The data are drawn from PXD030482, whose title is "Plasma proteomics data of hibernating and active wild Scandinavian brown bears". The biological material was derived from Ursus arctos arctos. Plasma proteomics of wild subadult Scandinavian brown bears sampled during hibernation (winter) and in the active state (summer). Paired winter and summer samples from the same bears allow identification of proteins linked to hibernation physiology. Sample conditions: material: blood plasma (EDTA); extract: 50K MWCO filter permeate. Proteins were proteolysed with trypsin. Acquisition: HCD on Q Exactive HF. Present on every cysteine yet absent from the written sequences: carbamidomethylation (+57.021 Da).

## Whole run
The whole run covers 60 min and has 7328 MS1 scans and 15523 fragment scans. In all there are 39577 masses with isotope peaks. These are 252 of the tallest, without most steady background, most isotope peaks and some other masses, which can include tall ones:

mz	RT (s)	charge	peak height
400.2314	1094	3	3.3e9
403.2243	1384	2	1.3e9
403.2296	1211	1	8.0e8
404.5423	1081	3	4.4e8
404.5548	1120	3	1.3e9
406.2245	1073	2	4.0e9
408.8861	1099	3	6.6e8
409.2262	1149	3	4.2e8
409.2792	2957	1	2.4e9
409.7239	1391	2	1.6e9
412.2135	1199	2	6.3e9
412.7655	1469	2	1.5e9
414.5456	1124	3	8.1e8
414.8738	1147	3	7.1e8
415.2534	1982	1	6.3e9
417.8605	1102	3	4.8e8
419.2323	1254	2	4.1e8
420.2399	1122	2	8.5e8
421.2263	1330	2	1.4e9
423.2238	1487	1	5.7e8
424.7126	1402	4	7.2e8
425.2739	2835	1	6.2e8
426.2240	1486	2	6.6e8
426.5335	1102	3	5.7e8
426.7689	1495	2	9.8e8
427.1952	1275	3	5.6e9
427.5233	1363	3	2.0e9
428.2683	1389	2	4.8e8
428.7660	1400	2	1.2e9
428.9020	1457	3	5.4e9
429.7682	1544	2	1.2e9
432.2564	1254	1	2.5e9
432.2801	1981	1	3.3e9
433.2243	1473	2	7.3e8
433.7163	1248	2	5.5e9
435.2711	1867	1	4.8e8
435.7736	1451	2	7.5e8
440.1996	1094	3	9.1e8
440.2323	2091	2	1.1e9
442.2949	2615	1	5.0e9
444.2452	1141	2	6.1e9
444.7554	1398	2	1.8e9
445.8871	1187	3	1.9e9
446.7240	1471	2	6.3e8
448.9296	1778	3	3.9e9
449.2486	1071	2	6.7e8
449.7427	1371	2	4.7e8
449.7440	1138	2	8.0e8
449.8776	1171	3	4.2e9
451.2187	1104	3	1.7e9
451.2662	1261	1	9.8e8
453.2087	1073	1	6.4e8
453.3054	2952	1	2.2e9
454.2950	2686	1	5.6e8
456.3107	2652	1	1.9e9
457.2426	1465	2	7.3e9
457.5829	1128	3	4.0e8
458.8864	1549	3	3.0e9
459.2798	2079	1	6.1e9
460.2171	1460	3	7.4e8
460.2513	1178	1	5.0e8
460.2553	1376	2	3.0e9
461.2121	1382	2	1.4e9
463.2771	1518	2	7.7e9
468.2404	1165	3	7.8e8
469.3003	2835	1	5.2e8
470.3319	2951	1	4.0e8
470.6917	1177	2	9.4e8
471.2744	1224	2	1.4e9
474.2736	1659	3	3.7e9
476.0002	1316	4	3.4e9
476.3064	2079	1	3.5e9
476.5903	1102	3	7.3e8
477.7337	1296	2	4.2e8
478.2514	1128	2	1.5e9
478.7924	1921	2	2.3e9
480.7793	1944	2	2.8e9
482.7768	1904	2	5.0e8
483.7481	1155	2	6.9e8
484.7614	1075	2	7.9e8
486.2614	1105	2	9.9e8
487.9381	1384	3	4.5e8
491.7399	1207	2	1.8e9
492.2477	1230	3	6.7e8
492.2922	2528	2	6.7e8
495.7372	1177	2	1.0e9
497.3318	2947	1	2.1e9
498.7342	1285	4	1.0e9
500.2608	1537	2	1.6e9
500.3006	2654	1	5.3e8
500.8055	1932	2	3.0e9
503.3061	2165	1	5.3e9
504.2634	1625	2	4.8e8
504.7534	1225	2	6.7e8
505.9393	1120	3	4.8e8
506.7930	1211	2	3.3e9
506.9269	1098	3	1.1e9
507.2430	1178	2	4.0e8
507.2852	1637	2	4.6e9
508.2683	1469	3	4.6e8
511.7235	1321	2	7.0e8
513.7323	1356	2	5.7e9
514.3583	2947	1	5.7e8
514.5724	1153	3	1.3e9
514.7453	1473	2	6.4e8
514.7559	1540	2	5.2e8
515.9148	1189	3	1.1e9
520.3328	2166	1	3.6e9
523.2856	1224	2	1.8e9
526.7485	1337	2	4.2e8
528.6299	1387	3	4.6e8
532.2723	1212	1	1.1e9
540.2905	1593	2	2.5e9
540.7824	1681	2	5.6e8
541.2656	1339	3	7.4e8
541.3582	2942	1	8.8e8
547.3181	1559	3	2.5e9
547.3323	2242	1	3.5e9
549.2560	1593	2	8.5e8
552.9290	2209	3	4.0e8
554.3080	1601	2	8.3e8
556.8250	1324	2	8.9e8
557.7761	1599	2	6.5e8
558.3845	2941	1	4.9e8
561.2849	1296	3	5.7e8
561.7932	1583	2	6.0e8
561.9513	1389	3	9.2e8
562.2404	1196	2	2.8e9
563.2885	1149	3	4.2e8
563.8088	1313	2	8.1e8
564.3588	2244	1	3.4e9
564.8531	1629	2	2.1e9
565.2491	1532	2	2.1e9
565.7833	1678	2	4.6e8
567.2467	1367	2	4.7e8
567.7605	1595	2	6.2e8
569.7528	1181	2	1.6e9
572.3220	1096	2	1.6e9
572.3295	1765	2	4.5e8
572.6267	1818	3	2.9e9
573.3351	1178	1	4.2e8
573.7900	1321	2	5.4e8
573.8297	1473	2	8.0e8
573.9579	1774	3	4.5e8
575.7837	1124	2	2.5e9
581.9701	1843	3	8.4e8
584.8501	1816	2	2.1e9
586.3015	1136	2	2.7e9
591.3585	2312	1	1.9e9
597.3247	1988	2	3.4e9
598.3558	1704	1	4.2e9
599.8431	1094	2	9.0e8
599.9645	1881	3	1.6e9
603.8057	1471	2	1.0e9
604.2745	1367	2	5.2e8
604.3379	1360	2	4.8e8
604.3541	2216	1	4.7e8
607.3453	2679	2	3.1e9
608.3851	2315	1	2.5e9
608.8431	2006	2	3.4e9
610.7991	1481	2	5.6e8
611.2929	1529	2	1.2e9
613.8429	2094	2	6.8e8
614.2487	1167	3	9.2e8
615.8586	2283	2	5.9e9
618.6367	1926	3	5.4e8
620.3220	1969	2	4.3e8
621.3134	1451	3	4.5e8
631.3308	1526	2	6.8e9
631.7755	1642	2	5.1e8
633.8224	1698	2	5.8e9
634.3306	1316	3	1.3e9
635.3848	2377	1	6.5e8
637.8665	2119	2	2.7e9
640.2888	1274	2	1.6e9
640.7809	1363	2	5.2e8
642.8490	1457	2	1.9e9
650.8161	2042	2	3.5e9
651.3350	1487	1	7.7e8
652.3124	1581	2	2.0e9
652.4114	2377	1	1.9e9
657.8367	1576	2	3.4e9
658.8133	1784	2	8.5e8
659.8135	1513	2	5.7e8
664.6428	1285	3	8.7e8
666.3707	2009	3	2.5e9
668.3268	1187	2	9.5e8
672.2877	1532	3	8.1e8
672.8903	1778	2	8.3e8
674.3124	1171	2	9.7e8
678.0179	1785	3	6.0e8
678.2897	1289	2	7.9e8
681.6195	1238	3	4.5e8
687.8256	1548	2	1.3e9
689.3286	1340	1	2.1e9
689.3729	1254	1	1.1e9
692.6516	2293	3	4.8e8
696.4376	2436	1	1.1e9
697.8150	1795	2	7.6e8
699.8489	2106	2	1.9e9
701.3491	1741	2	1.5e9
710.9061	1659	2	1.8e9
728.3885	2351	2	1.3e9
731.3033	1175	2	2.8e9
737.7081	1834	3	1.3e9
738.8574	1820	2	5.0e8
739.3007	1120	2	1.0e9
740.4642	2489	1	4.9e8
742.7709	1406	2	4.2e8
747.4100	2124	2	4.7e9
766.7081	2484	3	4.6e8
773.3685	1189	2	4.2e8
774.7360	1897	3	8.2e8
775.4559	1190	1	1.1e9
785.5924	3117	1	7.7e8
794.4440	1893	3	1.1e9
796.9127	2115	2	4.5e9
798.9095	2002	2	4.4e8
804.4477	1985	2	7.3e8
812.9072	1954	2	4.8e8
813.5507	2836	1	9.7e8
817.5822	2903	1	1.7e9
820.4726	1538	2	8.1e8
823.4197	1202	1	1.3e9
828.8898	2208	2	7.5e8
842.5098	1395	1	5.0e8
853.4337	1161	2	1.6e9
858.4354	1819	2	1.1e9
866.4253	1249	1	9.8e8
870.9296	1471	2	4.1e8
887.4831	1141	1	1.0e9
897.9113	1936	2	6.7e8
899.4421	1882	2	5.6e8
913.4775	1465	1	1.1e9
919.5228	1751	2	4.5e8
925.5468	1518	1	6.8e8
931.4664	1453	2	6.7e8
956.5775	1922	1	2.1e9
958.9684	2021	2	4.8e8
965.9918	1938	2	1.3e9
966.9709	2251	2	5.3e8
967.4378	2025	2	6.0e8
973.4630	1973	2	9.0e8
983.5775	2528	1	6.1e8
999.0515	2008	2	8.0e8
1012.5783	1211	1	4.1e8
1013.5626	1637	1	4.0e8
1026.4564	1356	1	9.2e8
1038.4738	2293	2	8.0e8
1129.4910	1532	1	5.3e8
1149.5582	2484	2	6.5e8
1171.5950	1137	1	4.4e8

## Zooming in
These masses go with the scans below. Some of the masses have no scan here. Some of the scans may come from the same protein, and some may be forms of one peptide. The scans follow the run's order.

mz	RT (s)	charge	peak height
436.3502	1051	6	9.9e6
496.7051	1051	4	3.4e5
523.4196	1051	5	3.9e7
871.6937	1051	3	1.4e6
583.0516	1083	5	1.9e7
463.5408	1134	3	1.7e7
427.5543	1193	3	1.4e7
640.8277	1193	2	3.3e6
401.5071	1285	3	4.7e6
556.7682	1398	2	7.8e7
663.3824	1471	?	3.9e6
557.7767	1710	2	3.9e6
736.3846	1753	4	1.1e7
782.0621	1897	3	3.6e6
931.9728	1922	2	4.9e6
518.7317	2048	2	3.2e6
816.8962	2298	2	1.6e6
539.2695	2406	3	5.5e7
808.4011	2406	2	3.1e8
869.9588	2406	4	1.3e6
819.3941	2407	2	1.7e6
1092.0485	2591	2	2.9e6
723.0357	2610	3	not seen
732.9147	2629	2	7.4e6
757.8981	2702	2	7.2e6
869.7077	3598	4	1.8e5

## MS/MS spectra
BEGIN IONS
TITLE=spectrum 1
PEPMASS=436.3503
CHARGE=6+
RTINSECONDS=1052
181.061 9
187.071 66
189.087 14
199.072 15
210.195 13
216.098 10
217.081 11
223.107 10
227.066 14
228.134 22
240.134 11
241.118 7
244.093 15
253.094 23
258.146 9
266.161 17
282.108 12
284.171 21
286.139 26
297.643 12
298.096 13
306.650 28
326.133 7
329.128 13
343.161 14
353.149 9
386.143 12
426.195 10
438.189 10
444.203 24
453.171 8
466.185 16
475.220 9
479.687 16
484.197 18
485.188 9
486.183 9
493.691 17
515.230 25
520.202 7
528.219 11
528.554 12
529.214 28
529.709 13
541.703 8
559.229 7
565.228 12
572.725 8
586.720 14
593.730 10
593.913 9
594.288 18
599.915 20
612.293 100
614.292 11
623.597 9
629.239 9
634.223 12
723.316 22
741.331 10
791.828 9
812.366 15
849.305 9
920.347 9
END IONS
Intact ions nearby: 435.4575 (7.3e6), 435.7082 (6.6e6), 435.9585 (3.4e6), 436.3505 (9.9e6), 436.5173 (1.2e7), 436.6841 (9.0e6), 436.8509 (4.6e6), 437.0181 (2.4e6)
Proposed sequence: DAVQDTDASQHDHEDHAEPACHK
Est. probability: 0.99
Fragment assignments: b2 = 187.07, int(DT-CO) = 189.09, int(DT-H2O) = 199.07, int(SQ) = 216.10, int(DT) = 217.08, int(VQ) = 228.13, int(QD) = 244.09, int(HD) = 253.09, a3 = 258.15, y2-H2O = 266.16, y2 = 284.17, b3 = 286.14, int(CH) = 298.10, y5 2+ = 306.65, int(PAC) = 329.13, int(VQD) = 343.16, y3-H2O = 426.20, y3 = 444.20, int(EDHA) = 453.17, int(PACH) = 466.19, y8 2+ = 475.22, y13 3+ = 528.22, y13 3+ iso1 = 528.55, y15 3+ = 599.92, y5 = 612.29, y16 3+ = 623.60, y6-H2O = 723.32, y6 = 741.33, y13 2+ = 791.83, y7 = 812.37

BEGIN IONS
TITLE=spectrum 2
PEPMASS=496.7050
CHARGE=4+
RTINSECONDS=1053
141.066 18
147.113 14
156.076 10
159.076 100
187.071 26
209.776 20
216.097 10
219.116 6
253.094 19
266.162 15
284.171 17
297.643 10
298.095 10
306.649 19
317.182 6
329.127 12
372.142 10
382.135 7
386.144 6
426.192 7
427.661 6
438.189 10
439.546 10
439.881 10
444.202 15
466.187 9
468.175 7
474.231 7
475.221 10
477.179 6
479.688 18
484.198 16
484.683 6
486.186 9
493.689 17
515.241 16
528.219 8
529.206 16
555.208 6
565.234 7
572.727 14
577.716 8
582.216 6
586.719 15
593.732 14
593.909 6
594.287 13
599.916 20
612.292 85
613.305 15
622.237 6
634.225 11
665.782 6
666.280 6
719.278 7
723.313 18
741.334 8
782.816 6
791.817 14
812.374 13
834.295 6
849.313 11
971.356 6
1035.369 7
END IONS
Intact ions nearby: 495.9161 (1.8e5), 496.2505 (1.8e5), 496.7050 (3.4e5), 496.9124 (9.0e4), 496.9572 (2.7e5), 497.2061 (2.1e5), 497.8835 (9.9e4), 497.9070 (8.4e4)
Compared with scan 1, the neutral mass is about 629.27 Da lighter. The two peak together, so the shorter may have broken off the longer in the ion source. The peaks in common include that scan's y5, y5 2+, y6, y7, y8 2+, y13 2+, y13 3+ and y15 3+.
Proposed sequence: DASQHDHEDHAEPACHK
Est. probability: 0.99
Fragment assignments: y1 = 147.11, a2 = 159.08, b2 = 187.07, int(SQ) = 216.10, int(HD) = 253.09, y2-H2O = 266.16, y2 = 284.17, int(CH) = 298.10, y5 2+ = 306.65, int(PAC) = 329.13, int(DHE) = 382.14, y3-H2O = 426.19, y3 = 444.20, int(PACH) = 466.19, y8 2+ = 475.22, y4 = 515.24, y13 3+ = 528.22, b10-H2O 2+ = 577.72, b10 2+ = 586.72, y15 3+ = 599.92, y5 = 612.29, b11 2+ = 622.24, y11 2+ = 665.78, y11 2+ iso1 = 666.28, y6 = 741.33, y13-H2O 2+ = 782.82, y13 2+ = 791.82, y7 = 812.37, b9 = 1035.37

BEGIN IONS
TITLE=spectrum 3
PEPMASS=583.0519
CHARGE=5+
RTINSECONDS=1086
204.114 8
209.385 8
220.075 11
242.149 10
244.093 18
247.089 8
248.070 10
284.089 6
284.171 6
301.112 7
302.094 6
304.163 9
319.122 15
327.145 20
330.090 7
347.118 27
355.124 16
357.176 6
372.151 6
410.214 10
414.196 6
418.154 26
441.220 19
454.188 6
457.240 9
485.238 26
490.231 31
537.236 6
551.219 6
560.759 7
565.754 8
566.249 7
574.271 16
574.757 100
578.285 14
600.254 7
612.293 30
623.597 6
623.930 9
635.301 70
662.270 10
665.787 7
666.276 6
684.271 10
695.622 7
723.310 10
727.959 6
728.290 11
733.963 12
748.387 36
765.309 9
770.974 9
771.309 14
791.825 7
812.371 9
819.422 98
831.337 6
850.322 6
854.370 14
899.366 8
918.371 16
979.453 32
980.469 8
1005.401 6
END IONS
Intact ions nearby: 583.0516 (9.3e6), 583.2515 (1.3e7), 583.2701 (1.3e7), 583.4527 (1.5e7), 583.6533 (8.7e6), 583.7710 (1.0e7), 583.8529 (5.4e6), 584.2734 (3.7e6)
Compared with scan 1, this peptide measures about 298.16 Da heavier. The peaks in common include that scan's y2, y5, y7, y13 2+ and y16 3+. Shifted by that mass: scan 1's b2 to 485.24 (b5 here).
Proposed sequence: LQGDAVQDTDASQHDHEDHAEPACHK
Est. probability: 0.90
Fragment assignments: b2 = 242.15, y2 = 284.17, b4 = 414.20, a5 = 457.24, b5 = 485.24, y5 = 612.29, y16 3+ = 623.60, y16 3+ iso1 = 623.93, y11 2+ = 665.79, y18 3+ = 695.62, y19 3+ = 733.96, y13 2+ = 791.83, y7 = 812.37, y15 2+ = 899.37

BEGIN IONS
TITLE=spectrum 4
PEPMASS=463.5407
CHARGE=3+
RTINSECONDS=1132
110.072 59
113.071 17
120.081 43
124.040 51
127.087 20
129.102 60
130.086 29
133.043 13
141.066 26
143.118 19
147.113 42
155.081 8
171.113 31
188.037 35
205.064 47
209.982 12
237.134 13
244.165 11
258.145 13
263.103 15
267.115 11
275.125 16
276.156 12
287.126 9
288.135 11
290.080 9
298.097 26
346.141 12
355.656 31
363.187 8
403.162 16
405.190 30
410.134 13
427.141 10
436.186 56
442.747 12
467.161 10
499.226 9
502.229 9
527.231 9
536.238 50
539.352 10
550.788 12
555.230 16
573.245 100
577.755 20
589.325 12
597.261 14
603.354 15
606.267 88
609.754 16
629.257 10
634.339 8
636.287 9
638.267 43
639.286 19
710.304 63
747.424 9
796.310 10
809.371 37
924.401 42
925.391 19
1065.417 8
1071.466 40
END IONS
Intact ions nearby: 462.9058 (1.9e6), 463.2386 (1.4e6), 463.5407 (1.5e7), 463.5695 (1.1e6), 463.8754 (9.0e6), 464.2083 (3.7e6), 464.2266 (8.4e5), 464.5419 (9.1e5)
Proposed sequence: LGM(ox)FDVHHCEK
Est. probability: 0.99
Fragment assignments: immonium H = 110.07, immonium F = 120.08, y1-H2O = 129.10, y1-NH3 = 130.09, immonium C(cam) = 133.04, a2 = 143.12, y1 = 147.11, b2 = 171.11, int(GM(ox)) = 205.06, int(VH) = 237.13, y2-H2O = 258.15, int(FD) = 263.10, int(HH) = 275.13, y2 = 276.16, y4 2+ = 287.13, int(CE) = 290.08, int(HC) = 298.10, y5 2+ = 355.66, y6 2+ = 405.19, int(HCE) = 427.14, y3 = 436.19, int(GM(ox)FD) = 467.16, y8-H2O 2+ = 527.23, y8 2+ = 536.24, y4-H2O = 555.23, y4 = 573.25, y9-CH4SO 2+ = 577.76, y10-CH4SO 2+ = 606.27, y9 2+ = 609.75, y10-H2O 2+ = 629.26, y10 2+ = 638.27, y5 = 710.30, y6 = 809.37, y7 = 924.40, y8 = 1071.47

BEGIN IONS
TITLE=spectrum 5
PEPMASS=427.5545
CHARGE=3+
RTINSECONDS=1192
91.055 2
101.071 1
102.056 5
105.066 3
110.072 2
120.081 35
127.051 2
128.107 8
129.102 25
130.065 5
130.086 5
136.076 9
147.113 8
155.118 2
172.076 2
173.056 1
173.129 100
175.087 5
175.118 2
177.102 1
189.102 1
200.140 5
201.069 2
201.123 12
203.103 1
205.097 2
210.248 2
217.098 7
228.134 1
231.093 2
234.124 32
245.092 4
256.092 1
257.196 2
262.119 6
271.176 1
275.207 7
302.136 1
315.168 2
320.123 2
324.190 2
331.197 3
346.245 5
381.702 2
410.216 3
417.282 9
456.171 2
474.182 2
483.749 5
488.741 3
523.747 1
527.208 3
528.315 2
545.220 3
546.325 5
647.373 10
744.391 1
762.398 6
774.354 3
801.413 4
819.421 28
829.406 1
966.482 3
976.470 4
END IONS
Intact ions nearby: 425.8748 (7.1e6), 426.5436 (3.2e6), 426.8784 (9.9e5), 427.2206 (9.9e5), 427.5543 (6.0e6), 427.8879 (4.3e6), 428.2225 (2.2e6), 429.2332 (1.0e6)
Proposed sequence: SINFGDTEAAKK
Est. probability: 0.99
Fragment assignments: immonium E = 102.06, immonium F = 120.08, y1-H2O = 129.10, y1-NH3 = 130.09, y1 = 147.11, int(GD) = 173.06, a2 = 173.13, int(FG-CO) = 177.10, int(AK) = 200.14, b2 = 201.12, int(FG) = 205.10, int(IN) = 228.13, int(NF-CO) = 234.12, y2-H2O = 257.20, int(NF) = 262.12, int(AAK) = 271.18, y2 = 275.21, int(TEA) = 302.14, b3 = 315.17, int(FGD) = 320.12, y6 2+ = 324.19, y3 = 346.25, y7 2+ = 381.70, y8 2+ = 410.22, y4 = 417.28, y9 2+ = 483.75, y5-H2O = 528.32, y5 = 546.33, y6 = 647.37, y7-H2O = 744.39, y7 = 762.40, y8-H2O = 801.41, y8 = 819.42, y9 = 966.48

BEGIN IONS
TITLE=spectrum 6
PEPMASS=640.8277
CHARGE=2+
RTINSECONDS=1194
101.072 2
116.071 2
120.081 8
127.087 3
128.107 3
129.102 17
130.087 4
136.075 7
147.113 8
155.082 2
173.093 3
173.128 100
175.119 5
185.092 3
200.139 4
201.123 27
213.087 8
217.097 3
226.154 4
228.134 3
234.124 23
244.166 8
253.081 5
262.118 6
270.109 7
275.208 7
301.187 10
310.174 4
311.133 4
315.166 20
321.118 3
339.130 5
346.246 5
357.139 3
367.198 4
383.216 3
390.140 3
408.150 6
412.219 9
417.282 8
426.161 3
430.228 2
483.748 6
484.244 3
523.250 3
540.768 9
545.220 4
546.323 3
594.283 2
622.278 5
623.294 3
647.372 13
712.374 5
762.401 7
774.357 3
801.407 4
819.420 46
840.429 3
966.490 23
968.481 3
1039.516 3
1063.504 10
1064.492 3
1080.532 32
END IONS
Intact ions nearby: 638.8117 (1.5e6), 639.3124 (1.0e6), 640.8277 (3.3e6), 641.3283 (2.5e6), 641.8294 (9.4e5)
The same neutral mass as scan 5, in a different charge state and at about the same time. Shared peaks include that scan's y3, y4, y5, y6, y7, y8, y9 and y9 2+.
Proposed sequence: SINFGDTEAAKK
Est. probability: 0.99
Fragment assignments: immonium F = 120.08, y1-H2O = 129.10, y1-NH3 = 130.09, y1 = 147.11, a2 = 173.13, int(AK) = 200.14, b2 = 201.12, int(IN) = 228.13, int(NF-CO) = 234.12, int(NF) = 262.12, y2 = 275.21, b3 = 315.17, y3 = 346.25, y4 = 417.28, y9 2+ = 483.75, y10 2+ = 540.77, y5 = 546.32, y6 = 647.37, y7 = 762.40, y8-H2O = 801.41, y8 = 819.42, y9 = 966.49, y10-NH3 = 1063.50, y10 = 1080.53

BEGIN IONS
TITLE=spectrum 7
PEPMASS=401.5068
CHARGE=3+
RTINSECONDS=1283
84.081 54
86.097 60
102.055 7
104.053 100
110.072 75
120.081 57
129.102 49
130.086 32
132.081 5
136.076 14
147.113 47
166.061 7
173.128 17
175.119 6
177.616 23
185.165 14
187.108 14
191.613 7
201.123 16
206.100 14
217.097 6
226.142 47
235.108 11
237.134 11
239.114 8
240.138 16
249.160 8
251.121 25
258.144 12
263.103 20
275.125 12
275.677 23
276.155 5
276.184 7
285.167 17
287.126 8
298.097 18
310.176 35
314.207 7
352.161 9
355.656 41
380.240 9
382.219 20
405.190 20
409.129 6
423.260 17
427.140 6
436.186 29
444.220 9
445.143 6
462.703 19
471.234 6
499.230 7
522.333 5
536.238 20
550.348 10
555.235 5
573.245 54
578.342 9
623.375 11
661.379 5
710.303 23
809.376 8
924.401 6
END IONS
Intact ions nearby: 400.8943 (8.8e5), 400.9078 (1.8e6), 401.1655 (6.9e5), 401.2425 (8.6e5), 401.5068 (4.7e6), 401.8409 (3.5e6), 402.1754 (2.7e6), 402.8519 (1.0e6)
Against scan 4, this peptide measures about 186.10 Da lighter. Shared peaks include scan 4's y4, y4 2+, y5, y5 2+, y6, y6 2+, y7 and y8 2+.
Proposed sequence: MFDVHHCEK
Est. probability: 0.99
Fragment assignments: immonium K-NH3 = 84.08, immonium E = 102.06, immonium M = 104.05, immonium H = 110.07, immonium F = 120.08, y1-H2O = 129.10, y1-NH3 = 130.09, y1 = 147.11, int(FD-CO) = 235.11, int(VH) = 237.13, a2 = 251.12, y2-H2O = 258.14, int(FD) = 263.10, int(HH) = 275.13, y2 = 276.16, y4 2+ = 287.13, int(HC) = 298.10, int(DVH) = 352.16, y5 2+ = 355.66, y6 2+ = 405.19, int(HCE-H2O) = 409.13, int(HCE) = 427.14, y3 = 436.19, y7 2+ = 462.70, int(FDVH) = 499.23, y8 2+ = 536.24, y4-H2O = 555.24, y4 = 573.25, y5 = 710.30, y6 = 809.38, y7 = 924.40

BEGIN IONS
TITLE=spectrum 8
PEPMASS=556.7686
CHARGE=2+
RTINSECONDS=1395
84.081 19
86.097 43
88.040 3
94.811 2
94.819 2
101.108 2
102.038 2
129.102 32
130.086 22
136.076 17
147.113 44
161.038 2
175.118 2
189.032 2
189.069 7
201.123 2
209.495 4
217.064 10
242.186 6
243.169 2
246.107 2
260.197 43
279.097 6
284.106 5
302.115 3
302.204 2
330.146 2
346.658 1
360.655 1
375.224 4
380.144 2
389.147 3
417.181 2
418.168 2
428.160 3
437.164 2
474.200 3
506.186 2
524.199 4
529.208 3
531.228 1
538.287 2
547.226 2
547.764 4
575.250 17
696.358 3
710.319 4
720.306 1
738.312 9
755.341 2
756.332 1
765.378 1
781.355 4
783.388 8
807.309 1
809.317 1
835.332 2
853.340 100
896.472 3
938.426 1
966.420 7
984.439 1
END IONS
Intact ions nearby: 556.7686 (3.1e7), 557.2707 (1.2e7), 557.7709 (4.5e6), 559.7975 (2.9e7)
Proposed sequence: M(ox)S(-h2o)ISGTYDLK
Est. probability: 0.90
Fragment assignments: immonium K-NH3 = 84.08, immonium L/I = 86.10, immonium D = 88.04, immonium K = 101.11, y1-H2O = 129.10, y1-NH3 = 130.09, immonium Y = 136.08, y1 = 147.11, a2 = 189.07, int(IS) = 201.12, b2 = 217.06, y2-H2O = 242.19, y2-NH3 = 243.17, int(SGT) = 246.11, y2 = 260.20, int(YD) = 279.10, b3 = 330.15, y3 = 375.22, int(TYD) = 380.14, b4 = 417.18, int(GTYD) = 437.16, b5 = 474.20, y4 = 538.29, precursor-H2O 2+ = 547.76, b6 = 575.25, y6 = 696.36, a7 = 710.32, b7-H2O = 720.31, b7 = 738.31, y7-H2O = 765.38, y7 = 783.39, b8-H2O = 835.33, b8 = 853.34, y8 = 896.47, a9 = 938.43, b9 = 966.42

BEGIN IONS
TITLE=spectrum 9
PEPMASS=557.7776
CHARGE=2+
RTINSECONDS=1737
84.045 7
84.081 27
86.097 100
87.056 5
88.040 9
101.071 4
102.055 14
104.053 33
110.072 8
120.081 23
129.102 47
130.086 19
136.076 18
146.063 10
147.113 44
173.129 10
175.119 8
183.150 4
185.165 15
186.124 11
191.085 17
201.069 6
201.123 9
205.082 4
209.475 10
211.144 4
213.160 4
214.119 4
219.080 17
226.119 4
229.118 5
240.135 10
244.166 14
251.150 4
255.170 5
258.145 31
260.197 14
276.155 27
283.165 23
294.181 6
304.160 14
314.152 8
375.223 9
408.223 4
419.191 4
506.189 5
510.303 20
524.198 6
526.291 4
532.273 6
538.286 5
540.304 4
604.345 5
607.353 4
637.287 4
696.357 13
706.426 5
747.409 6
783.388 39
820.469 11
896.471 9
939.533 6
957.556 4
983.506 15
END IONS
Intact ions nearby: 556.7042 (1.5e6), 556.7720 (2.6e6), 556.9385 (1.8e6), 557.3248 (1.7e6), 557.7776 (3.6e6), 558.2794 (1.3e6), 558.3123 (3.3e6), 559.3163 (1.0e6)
Against scan 8, the neutral mass is about 2.02 Da heavier. The peaks in common include that scan's y1, y2, y3, y4, y6, y7 and y8. Shifted by that mass: that scan's b2 to 219.08, b4 to 419.19.
Proposed sequence: MSISGTYDLK
Est. probability: 0.99
Fragment assignments: immonium K-NH3 = 84.08, immonium L/I = 86.10, immonium D = 88.04, immonium M = 104.05, y1-H2O = 129.10, y1-NH3 = 130.09, immonium Y = 136.08, y1 = 147.11, int(SI-CO) = 173.13, a2 = 191.09, b2-H2O = 201.07, int(SI) = 201.12, b2 = 219.08, int(DL) = 229.12, int(ISG-H2O) = 240.14, int(ISG) = 258.15, y2 = 260.20, b3-H2O = 314.15, y3 = 375.22, b4 = 419.19, y4 = 538.29, y6 = 696.36, y7 = 783.39, y8 = 896.47, y9 = 983.51

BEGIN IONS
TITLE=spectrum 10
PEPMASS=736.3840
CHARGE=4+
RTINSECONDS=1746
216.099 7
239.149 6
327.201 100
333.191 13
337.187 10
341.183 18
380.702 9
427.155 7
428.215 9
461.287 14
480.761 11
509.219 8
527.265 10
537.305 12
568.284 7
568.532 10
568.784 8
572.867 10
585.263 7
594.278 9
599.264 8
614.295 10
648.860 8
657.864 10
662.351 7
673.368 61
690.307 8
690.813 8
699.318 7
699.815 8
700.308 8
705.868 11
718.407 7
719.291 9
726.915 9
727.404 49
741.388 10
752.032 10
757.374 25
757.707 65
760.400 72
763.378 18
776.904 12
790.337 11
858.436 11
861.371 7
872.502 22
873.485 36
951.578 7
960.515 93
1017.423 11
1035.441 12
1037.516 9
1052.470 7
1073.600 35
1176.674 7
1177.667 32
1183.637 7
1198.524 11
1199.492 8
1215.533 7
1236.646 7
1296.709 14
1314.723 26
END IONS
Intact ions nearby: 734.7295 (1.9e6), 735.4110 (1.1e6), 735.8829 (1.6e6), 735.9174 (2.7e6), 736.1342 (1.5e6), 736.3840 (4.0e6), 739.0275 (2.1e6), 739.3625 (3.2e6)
Proposed sequence: TRLQSSSVTLYISEVQLNTM(ox)AGASVNR with an M+1 precursor
Est. probability: 0.50
Fragment assignments: int(GAS) = 216.10, b6 2+ = 337.19, b7 2+ = 380.70, b9 2+ = 480.76, b10 2+ = 537.31, b6 = 673.37, b7 = 760.40, b9 = 960.52, b10 = 1073.60

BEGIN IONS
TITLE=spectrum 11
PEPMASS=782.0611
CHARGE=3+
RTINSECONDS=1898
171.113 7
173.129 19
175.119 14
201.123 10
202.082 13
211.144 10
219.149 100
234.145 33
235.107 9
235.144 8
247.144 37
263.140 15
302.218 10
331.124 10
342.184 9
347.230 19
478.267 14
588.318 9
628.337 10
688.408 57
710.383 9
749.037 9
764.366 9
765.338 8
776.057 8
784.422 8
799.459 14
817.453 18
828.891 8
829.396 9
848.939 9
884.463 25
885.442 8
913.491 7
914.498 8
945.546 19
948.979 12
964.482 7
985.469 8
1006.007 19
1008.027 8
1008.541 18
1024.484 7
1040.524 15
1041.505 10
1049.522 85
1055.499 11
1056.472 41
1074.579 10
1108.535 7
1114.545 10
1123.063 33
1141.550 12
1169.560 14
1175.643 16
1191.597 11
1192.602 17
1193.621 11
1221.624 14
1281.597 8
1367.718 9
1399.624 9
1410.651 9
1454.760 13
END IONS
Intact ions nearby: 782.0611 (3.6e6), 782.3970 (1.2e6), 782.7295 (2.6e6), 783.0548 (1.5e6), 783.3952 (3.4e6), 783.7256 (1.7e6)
Proposed sequence: not identified

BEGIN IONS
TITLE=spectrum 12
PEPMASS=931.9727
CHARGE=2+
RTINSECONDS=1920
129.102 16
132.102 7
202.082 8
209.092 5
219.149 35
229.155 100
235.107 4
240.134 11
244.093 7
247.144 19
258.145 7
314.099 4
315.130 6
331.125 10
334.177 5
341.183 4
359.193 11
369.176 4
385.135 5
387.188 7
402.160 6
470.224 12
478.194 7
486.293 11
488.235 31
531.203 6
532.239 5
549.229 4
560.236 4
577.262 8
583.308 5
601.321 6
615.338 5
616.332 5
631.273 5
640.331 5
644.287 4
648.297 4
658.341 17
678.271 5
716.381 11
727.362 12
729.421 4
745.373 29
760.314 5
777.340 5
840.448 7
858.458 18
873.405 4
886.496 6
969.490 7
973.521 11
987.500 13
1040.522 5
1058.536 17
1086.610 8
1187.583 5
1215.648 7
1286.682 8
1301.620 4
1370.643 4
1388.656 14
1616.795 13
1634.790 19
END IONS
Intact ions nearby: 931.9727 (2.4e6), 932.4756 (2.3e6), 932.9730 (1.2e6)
Proposed sequence: VFSNEAELSGITEKEPL
Est. probability: 0.99
Fragment assignments: y1 = 132.10, int(SN) = 202.08, a2 = 219.15, y2 = 229.16, int(FS) = 235.11, int(EK-H2O) = 240.13, int(NE) = 244.09, b2 = 247.14, int(EK) = 258.15, int(NEA) = 315.13, int(SNE) = 331.13, b3 = 334.18, int(TEK-H2O) = 341.18, int(TEK) = 359.19, int(EKE-H2O) = 369.18, int(EKE) = 387.19, int(SNEA) = 402.16, int(FSNE) = 478.19, y4 = 486.29, int(TEKE) = 488.24, b5-NH3 = 560.24, b5 = 577.26, y5 = 615.34, b6-NH3 = 631.27, b6 = 648.30, y6 = 716.38, b7-NH3 = 760.31, b7 = 777.34, b8-NH3 = 873.41, y8 = 886.50, y9 = 973.52, y10 = 1086.61, y11 = 1215.65, y12 = 1286.68, y15 = 1616.80, b15 = 1634.79

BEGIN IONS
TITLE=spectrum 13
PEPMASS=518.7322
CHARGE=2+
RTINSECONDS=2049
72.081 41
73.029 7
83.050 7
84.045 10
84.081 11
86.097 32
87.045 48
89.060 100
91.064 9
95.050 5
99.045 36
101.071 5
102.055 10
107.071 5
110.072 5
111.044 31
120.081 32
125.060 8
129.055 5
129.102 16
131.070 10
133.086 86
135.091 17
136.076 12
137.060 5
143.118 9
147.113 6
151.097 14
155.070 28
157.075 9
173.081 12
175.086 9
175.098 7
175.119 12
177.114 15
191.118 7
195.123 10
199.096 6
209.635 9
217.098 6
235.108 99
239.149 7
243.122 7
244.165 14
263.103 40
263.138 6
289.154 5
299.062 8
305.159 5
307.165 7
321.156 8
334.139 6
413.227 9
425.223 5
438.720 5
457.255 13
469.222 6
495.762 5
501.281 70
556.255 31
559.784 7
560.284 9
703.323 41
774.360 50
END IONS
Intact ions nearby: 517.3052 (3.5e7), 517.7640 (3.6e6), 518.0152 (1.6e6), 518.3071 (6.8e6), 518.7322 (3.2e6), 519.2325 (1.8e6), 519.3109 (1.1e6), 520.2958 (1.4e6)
Proposed sequence: DFAFSMYR
Est. probability: 0.99
Fragment assignments: immonium F = 120.08, immonium Y = 136.08, y1 = 175.12, a2 = 235.11, b2 = 263.10, y2-NH3 = 321.16, b3 = 334.14, y3 = 469.22, y4 = 556.26, y5 = 703.32, y6 = 774.36

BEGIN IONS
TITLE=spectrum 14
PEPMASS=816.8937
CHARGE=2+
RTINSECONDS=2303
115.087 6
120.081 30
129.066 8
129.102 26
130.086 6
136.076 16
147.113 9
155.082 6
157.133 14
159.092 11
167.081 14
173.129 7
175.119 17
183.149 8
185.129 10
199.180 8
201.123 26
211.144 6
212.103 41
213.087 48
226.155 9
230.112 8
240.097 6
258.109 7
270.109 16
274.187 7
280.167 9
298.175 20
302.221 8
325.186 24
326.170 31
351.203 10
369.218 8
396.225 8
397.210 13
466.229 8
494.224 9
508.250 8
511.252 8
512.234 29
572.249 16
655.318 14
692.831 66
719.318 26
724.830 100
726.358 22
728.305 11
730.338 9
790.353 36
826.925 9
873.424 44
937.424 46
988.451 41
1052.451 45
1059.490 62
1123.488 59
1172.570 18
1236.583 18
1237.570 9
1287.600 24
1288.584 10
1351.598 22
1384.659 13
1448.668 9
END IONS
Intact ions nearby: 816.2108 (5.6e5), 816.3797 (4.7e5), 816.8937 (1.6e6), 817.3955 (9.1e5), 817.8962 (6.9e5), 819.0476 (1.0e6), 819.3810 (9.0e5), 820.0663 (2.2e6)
Proposed sequence: IAPN(deam)LADFAFSM(ox)YR
Est. probability: 0.99
Fragment assignments: immonium F = 120.08, immonium Y = 136.08, a2 = 157.13, y1 = 175.12, b2 = 185.13, int(PN(deam)L) = 326.17, b4 = 397.21, y4-CH4SO = 508.25, int(PN(deam)LAD) = 512.23, y4 = 572.25, y5-CH4SO = 655.32, y12-CH4SO 2+ = 692.83, y5 = 719.32, y12 2+ = 724.83, y6-CH4SO = 726.36, y6 = 790.35, y7-CH4SO = 873.42, y7 = 937.42, y8-CH4SO = 988.45, y8 = 1052.45, y9-CH4SO = 1059.49, y9 = 1123.49, y10-CH4SO = 1172.57, y10 = 1236.58, y11-CH4SO = 1287.60, y11 = 1351.60, y12-CH4SO = 1384.66

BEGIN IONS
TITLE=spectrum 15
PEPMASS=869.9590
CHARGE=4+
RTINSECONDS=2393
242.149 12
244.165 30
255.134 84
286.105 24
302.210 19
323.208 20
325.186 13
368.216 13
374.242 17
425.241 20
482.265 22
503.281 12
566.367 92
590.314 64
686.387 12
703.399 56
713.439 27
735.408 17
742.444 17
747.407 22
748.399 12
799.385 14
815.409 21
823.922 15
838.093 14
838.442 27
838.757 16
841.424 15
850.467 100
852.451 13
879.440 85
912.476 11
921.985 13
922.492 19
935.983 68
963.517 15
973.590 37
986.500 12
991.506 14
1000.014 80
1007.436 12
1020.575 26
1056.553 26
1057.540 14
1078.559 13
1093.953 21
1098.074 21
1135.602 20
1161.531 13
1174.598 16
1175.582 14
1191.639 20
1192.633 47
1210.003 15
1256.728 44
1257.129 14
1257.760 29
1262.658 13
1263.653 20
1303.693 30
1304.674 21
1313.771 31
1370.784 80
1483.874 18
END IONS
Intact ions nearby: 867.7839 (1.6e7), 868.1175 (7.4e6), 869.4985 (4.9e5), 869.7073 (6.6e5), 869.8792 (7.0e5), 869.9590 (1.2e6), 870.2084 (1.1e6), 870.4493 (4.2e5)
Proposed sequence: AFQQLLHTLNHPDNQLQLTAGN(deam)GLFISENIK with an M+1 precursor
Est. probability: 0.85
Fragment assignments: int(QL) = 242.15, y3 = 374.24, y4 = 503.28, y5 = 590.31, y6 = 703.40, b14 2+ = 815.41, y7 = 850.47, b15 2+ = 879.44, b16 2+ = 935.98, b17-NH3 2+ = 991.51, b17 2+ = 1000.01, y9 = 1020.58, b18 2+ = 1056.55, y20-NH3 2+ = 1078.56, b19-H2O 2+ = 1098.07, y10 = 1135.60, y11-H2O = 1174.60, y11-NH3 = 1175.58, y11 = 1192.63, b23 2+ = 1257.13, y12 = 1263.65, b11 = 1303.69, b24-H2O 2+ = 1304.67

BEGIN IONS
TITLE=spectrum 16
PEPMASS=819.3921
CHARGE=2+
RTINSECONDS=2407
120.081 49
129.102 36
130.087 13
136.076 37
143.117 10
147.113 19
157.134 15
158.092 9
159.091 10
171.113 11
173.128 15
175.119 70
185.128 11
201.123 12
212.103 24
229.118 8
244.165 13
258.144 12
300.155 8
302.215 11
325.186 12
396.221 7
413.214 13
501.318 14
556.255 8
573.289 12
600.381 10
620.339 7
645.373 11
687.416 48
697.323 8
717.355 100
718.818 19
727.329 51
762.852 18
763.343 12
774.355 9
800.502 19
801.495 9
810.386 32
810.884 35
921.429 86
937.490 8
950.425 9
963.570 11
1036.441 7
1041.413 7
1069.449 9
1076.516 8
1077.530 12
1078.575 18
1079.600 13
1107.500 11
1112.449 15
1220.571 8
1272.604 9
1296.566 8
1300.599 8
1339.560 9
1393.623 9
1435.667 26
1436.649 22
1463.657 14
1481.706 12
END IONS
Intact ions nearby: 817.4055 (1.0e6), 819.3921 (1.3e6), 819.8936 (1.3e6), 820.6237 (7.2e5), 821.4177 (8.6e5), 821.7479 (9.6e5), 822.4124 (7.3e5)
Proposed sequence: unidentified

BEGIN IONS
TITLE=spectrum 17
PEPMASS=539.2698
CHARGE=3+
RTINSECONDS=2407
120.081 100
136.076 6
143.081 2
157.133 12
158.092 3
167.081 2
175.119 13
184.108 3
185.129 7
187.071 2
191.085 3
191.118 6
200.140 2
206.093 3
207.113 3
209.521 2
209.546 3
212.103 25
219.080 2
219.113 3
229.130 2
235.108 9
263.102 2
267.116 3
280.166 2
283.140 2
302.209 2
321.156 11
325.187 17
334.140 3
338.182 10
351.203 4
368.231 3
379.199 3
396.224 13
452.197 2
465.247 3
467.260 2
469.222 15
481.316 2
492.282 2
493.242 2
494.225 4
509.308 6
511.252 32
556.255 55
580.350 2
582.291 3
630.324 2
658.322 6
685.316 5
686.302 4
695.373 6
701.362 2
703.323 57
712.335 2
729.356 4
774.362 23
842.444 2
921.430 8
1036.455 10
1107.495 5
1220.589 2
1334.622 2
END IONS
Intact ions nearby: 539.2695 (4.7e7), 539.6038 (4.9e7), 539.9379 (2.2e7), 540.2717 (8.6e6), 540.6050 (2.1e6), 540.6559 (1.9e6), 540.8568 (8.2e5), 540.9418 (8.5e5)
Compared with scan 13, the neutral mass is about 579.34 Da heavier. Shared peaks include that scan's y1, y3, y4, y5 and y6. Shifted by that mass: that scan's b2 to 842.44 (b8 here).
Proposed sequence: IAPNLADFAFSMYR
Est. probability: 0.99
Fragment assignments: immonium F = 120.08, immonium Y = 136.08, a2 = 157.13, y1-NH3 = 158.09, y1 = 175.12, int(PN-CO) = 184.11, b2 = 185.13, int(AD) = 187.07, int(SM-CO) = 191.09, int(FA-CO) = 191.12, int(FS-CO) = 207.11, int(PN) = 212.10, int(SM) = 219.08, int(FA) = 219.11, int(FS) = 235.11, int(DF) = 263.10, int(APN) = 283.14, y2-NH3 = 321.16, int(PNL) = 325.19, int(ADF) = 334.14, y2 = 338.18, a4 = 368.23, b4-NH3 = 379.20, b4 = 396.22, y3-NH3 = 452.20, y3 = 469.22, a5 = 481.32, b5-NH3 = 492.28, b5 = 509.31, int(PNLAD) = 511.25, y4 = 556.26, b6 = 580.35, int(PNLADF) = 658.32, y5-H2O = 685.32, y5-NH3 = 686.30, b7 = 695.37, y5 = 703.32, y6 = 774.36, b8 = 842.44, y7 = 921.43, y8 = 1036.46, y9 = 1107.50, y11 = 1334.62

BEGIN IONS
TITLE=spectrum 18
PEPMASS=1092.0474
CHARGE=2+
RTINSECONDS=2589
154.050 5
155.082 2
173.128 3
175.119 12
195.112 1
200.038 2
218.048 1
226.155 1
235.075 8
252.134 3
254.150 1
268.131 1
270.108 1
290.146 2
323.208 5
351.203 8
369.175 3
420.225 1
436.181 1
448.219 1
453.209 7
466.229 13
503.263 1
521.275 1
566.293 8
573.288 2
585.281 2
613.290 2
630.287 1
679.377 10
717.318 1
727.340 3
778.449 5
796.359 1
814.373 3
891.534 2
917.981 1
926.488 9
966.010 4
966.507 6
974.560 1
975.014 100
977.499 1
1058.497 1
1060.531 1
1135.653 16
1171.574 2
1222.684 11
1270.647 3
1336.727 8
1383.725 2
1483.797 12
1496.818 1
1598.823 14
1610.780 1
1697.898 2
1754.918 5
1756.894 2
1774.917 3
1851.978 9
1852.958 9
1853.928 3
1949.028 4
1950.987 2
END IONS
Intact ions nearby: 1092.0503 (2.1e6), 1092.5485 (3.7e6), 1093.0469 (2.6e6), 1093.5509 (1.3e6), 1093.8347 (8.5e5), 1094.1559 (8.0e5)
Proposed sequence: SM(ox)PPGVDFNSPFLVIIYDR
Est. probability: 0.99
Fragment assignments: int(PG) = 155.08, y1 = 175.12, int(PP) = 195.11, b2 = 235.08, int(PPG) = 252.13, int(PGV) = 254.15, b3-CH4SO = 268.13, y2 = 290.15, int(PPGV) = 351.20, int(PGVD) = 369.18, y3-NH3 = 436.18, y3 = 453.21, int(PPGVD) = 466.23, b6-CH4SO = 521.28, y4 = 566.29, int(PGVDFN) = 630.29, y5 = 679.38, y6 = 778.45, y7 = 891.53, y16-NH3 2+ = 917.98, y16 2+ = 926.49, y17-H2O 2+ = 966.01, y17-NH3 2+ = 966.51, y17 2+ = 975.01, y9 = 1135.65, y10 = 1222.68, y11 = 1336.73, y12 = 1483.80, y13 = 1598.82, y14 = 1697.90, y15 = 1754.92, y16 = 1851.98, y17 = 1949.03

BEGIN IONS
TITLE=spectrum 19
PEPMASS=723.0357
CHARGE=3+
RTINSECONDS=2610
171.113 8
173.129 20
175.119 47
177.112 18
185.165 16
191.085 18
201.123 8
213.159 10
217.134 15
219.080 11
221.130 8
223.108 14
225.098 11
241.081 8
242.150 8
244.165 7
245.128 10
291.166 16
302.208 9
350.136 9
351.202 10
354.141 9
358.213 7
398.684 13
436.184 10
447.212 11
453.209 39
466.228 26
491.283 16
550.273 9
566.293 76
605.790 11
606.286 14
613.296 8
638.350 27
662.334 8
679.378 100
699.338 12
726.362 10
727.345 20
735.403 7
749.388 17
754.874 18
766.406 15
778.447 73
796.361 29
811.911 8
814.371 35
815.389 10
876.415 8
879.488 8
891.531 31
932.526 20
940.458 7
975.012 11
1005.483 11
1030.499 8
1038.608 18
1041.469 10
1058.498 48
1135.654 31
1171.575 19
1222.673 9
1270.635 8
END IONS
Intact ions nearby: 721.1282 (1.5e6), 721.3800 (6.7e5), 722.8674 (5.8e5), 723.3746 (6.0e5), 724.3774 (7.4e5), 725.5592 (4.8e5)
Against scan 18, this peptide measures about 15.99 Da lighter. The peaks in common include that scan's y3, y4, y5, y6, y7, y9, y10 and y17 2+. Shifted by that mass: scan 18's b2 to 219.08.
Proposed sequence: SMPPGVDFNSPFLVIIYDR
Est. probability: 0.99
Fragment assignments: y1 = 175.12, int(LV-CO) = 185.17, a2 = 191.09, int(LV) = 213.16, int(PF-CO) = 217.13, b2 = 219.08, int(PF) = 245.13, int(PPGV) = 351.20, int(PFL) = 358.21, y3-NH3 = 436.18, y3 = 453.21, int(PPGVD) = 466.23, y4 = 566.29, int(PPGVDF) = 613.30, y5 = 679.38, y6 = 778.45, y7 = 891.53, y17 2+ = 975.01, y8 = 1038.61, y9 = 1135.65, y10 = 1222.67

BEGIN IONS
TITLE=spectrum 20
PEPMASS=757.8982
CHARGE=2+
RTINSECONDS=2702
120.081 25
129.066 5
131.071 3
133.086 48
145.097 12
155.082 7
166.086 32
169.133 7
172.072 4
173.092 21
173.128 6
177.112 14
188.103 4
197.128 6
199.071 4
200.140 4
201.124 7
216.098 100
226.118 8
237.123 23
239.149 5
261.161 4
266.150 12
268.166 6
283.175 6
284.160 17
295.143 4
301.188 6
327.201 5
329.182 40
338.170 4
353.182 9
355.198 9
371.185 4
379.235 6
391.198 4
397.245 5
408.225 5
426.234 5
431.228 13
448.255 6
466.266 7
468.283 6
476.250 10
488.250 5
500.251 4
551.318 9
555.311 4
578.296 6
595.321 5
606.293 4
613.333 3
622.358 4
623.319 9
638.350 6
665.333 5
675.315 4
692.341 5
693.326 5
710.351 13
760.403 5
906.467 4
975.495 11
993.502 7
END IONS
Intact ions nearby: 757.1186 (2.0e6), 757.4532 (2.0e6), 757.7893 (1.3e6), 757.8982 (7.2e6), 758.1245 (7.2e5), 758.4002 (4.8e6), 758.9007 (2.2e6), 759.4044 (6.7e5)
Proposed sequence: TNIFFSPVSIATAF
Est. probability: 0.99
Fragment assignments: immonium F = 120.08, int(AT-CO) = 145.10, int(AT-H2O) = 155.08, y1 = 166.09, int(PV-CO) = 169.13, int(AT) = 173.09, int(SI-CO) = 173.13, a2 = 188.10, int(PV) = 197.13, b2-NH3 = 199.07, int(SI) = 201.12, b2 = 216.10, y2 = 237.12, int(IF) = 261.16, int(SPV-H2O) = 266.15, int(SPV) = 284.16, int(FF) = 295.14, a3 = 301.19, b3 = 329.18, y3 = 338.17, y4-H2O = 391.20, int(PVSI) = 397.25, int(IFF) = 408.23, int(FSPV) = 431.23, a4 = 448.26, int(PVSIA) = 468.28, b4 = 476.25, a5 = 595.32, b5-NH3 = 606.29, b5 = 623.32, b6-H2O = 692.34, b6-NH3 = 693.33, b6 = 710.35, b8 = 906.47, b9-H2O = 975.50, b9 = 993.50

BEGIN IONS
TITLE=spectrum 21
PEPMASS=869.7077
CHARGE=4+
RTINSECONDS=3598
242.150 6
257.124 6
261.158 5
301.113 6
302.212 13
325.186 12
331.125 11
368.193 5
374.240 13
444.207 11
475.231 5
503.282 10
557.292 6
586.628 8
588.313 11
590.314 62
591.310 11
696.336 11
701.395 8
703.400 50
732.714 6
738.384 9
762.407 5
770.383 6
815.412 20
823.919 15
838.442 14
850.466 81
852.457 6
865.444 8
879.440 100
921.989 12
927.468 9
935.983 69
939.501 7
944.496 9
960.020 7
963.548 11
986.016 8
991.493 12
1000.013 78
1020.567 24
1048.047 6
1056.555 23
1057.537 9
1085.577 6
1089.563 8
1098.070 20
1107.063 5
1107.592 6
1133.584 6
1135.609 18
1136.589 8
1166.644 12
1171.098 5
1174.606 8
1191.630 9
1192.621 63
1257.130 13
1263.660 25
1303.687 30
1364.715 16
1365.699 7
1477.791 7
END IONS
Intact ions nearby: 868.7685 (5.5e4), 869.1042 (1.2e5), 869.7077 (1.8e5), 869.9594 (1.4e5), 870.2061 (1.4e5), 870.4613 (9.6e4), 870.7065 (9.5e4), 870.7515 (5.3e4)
Proposed sequence: AFQQLLHTLNHPDNQLQLTAGN(deam)GLFISENIK
Est. probability: 0.99
Fragment assignments: int(QL) = 242.15, int(QQ) = 257.12, int(LF) = 261.16, int(AGN(deam)G) = 301.11, int(SEN) = 331.13, y3 = 374.24, int(ISEN) = 444.21, b4 = 475.23, y4 = 503.28, b15 3+ = 586.63, b5 = 588.31, y5 = 590.31, b6 = 701.40, y6 = 703.40, b19 3+ = 738.38, b14 2+ = 815.41, y7 = 850.47, precursor-NH3 4+ = 865.44, b15 2+ = 879.44, b16-NH3 2+ = 927.47, b16 2+ = 935.98, b8 = 939.50, y8 = 963.55, b17-NH3 2+ = 991.49, b17 2+ = 1000.01, y9 = 1020.57, b18-NH3 2+ = 1048.05, b18 2+ = 1056.56, b19-H2O 2+ = 1098.07, b19 2+ = 1107.06, b20-H2O 2+ = 1133.58, y10 = 1135.61, b10 = 1166.64, b21 2+ = 1171.10, y11-H2O = 1174.61, y11 = 1192.62, b23 2+ = 1257.13, y12 = 1263.66, b11 = 1303.69, y13 = 1364.72, y14 = 1477.79

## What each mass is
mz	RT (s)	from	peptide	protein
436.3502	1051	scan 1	DAVQDTDASQHDHEDHAEPACHK	Alpha-1-antitrypsin (A0A384CND2)
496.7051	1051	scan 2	DASQHDHEDHAEPACHK	Alpha-1-antitrypsin (A0A384CND2)
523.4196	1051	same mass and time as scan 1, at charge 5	DAVQDTDASQHDHEDHAEPACHK	Alpha-1-antitrypsin (A0A384CND2)
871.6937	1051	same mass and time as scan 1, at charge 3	DAVQDTDASQHDHEDHAEPACHK	Alpha-1-antitrypsin (A0A384CND2)
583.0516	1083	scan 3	LQGDAVQDTDASQHDHEDHAEPACHK	Alpha-1-antitrypsin (A0A384CND2)
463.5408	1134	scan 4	LGM(ox)FDVHHCEK	Alpha-1-antitrypsin (A0A384CND2)
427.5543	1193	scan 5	SINFGDTEAAKK	Alpha-1-antitrypsin (A0A384CND2)
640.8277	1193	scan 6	SINFGDTEAAKK	Alpha-1-antitrypsin (A0A384CND2)
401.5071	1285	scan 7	MFDVHHCEK	Alpha-1-antitrypsin (A0A384CND2)
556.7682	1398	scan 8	M(ox)S(-h2o)ISGTYDLK	Alpha-1-antitrypsin (A0A384CND2)
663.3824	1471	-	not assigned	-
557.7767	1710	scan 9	MSISGTYDLK	Alpha-1-antitrypsin (A0A384CND2)
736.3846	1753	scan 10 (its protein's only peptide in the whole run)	TRLQSSSVTLYISEVQLNTM(ox)AGASVNR with an M+1 precursor (uncertain)	Solute carrier family 25 member 36 (A0A452RD02), if the peptide is right (rests on one peptide)
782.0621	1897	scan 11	not assigned	-
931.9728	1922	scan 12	VFSNEAELSGITEKEPL	Alpha-1-antitrypsin (A0A384CND2)
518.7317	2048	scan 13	DFAFSMYR	Alpha-1-antitrypsin (A0A384CND2)
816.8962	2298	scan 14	IAPN(deam)LADFAFSM(ox)YR	Alpha-1-antitrypsin (A0A384CND2)
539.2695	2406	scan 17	IAPNLADFAFSMYR	Alpha-1-antitrypsin (A0A384CND2)
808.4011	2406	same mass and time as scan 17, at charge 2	IAPNLADFAFSMYR	Alpha-1-antitrypsin (A0A384CND2)
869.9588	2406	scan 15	AFQQLLHTLNHPDNQLQLTAGN(deam)GLFISENIK with an M+1 precursor	Alpha-1-antitrypsin (A0A384CND2)
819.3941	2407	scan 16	not assigned	-
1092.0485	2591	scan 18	SM(ox)PPGVDFNSPFLVIIYDR	Alpha-1-antitrypsin (A0A384CND2)
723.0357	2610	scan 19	SMPPGVDFNSPFLVIIYDR	Alpha-1-antitrypsin (A0A384CND2)
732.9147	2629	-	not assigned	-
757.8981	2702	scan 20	TNIFFSPVSIATAF	Alpha-1-antitrypsin (A0A384CND2)
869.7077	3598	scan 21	AFQQLLHTLNHPDNQLQLTAGN(deam)GLFISENIK	Alpha-1-antitrypsin (A0A384CND2)

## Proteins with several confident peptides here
- Scans 1, 2, 3, 4, 5, 6, 7, 8, 9, 12, 13, 14, 15, 17, 18, 19, 20 and 21: 13 peptides of Alpha-1-antitrypsin (LOC103669781, A0A384CND2, Ursus maritimus). These scans cover residues 27-66, 75-88, 122-152, 171-182, 251-261, 318-327, 338-354 and 386-404 of its 421 residues.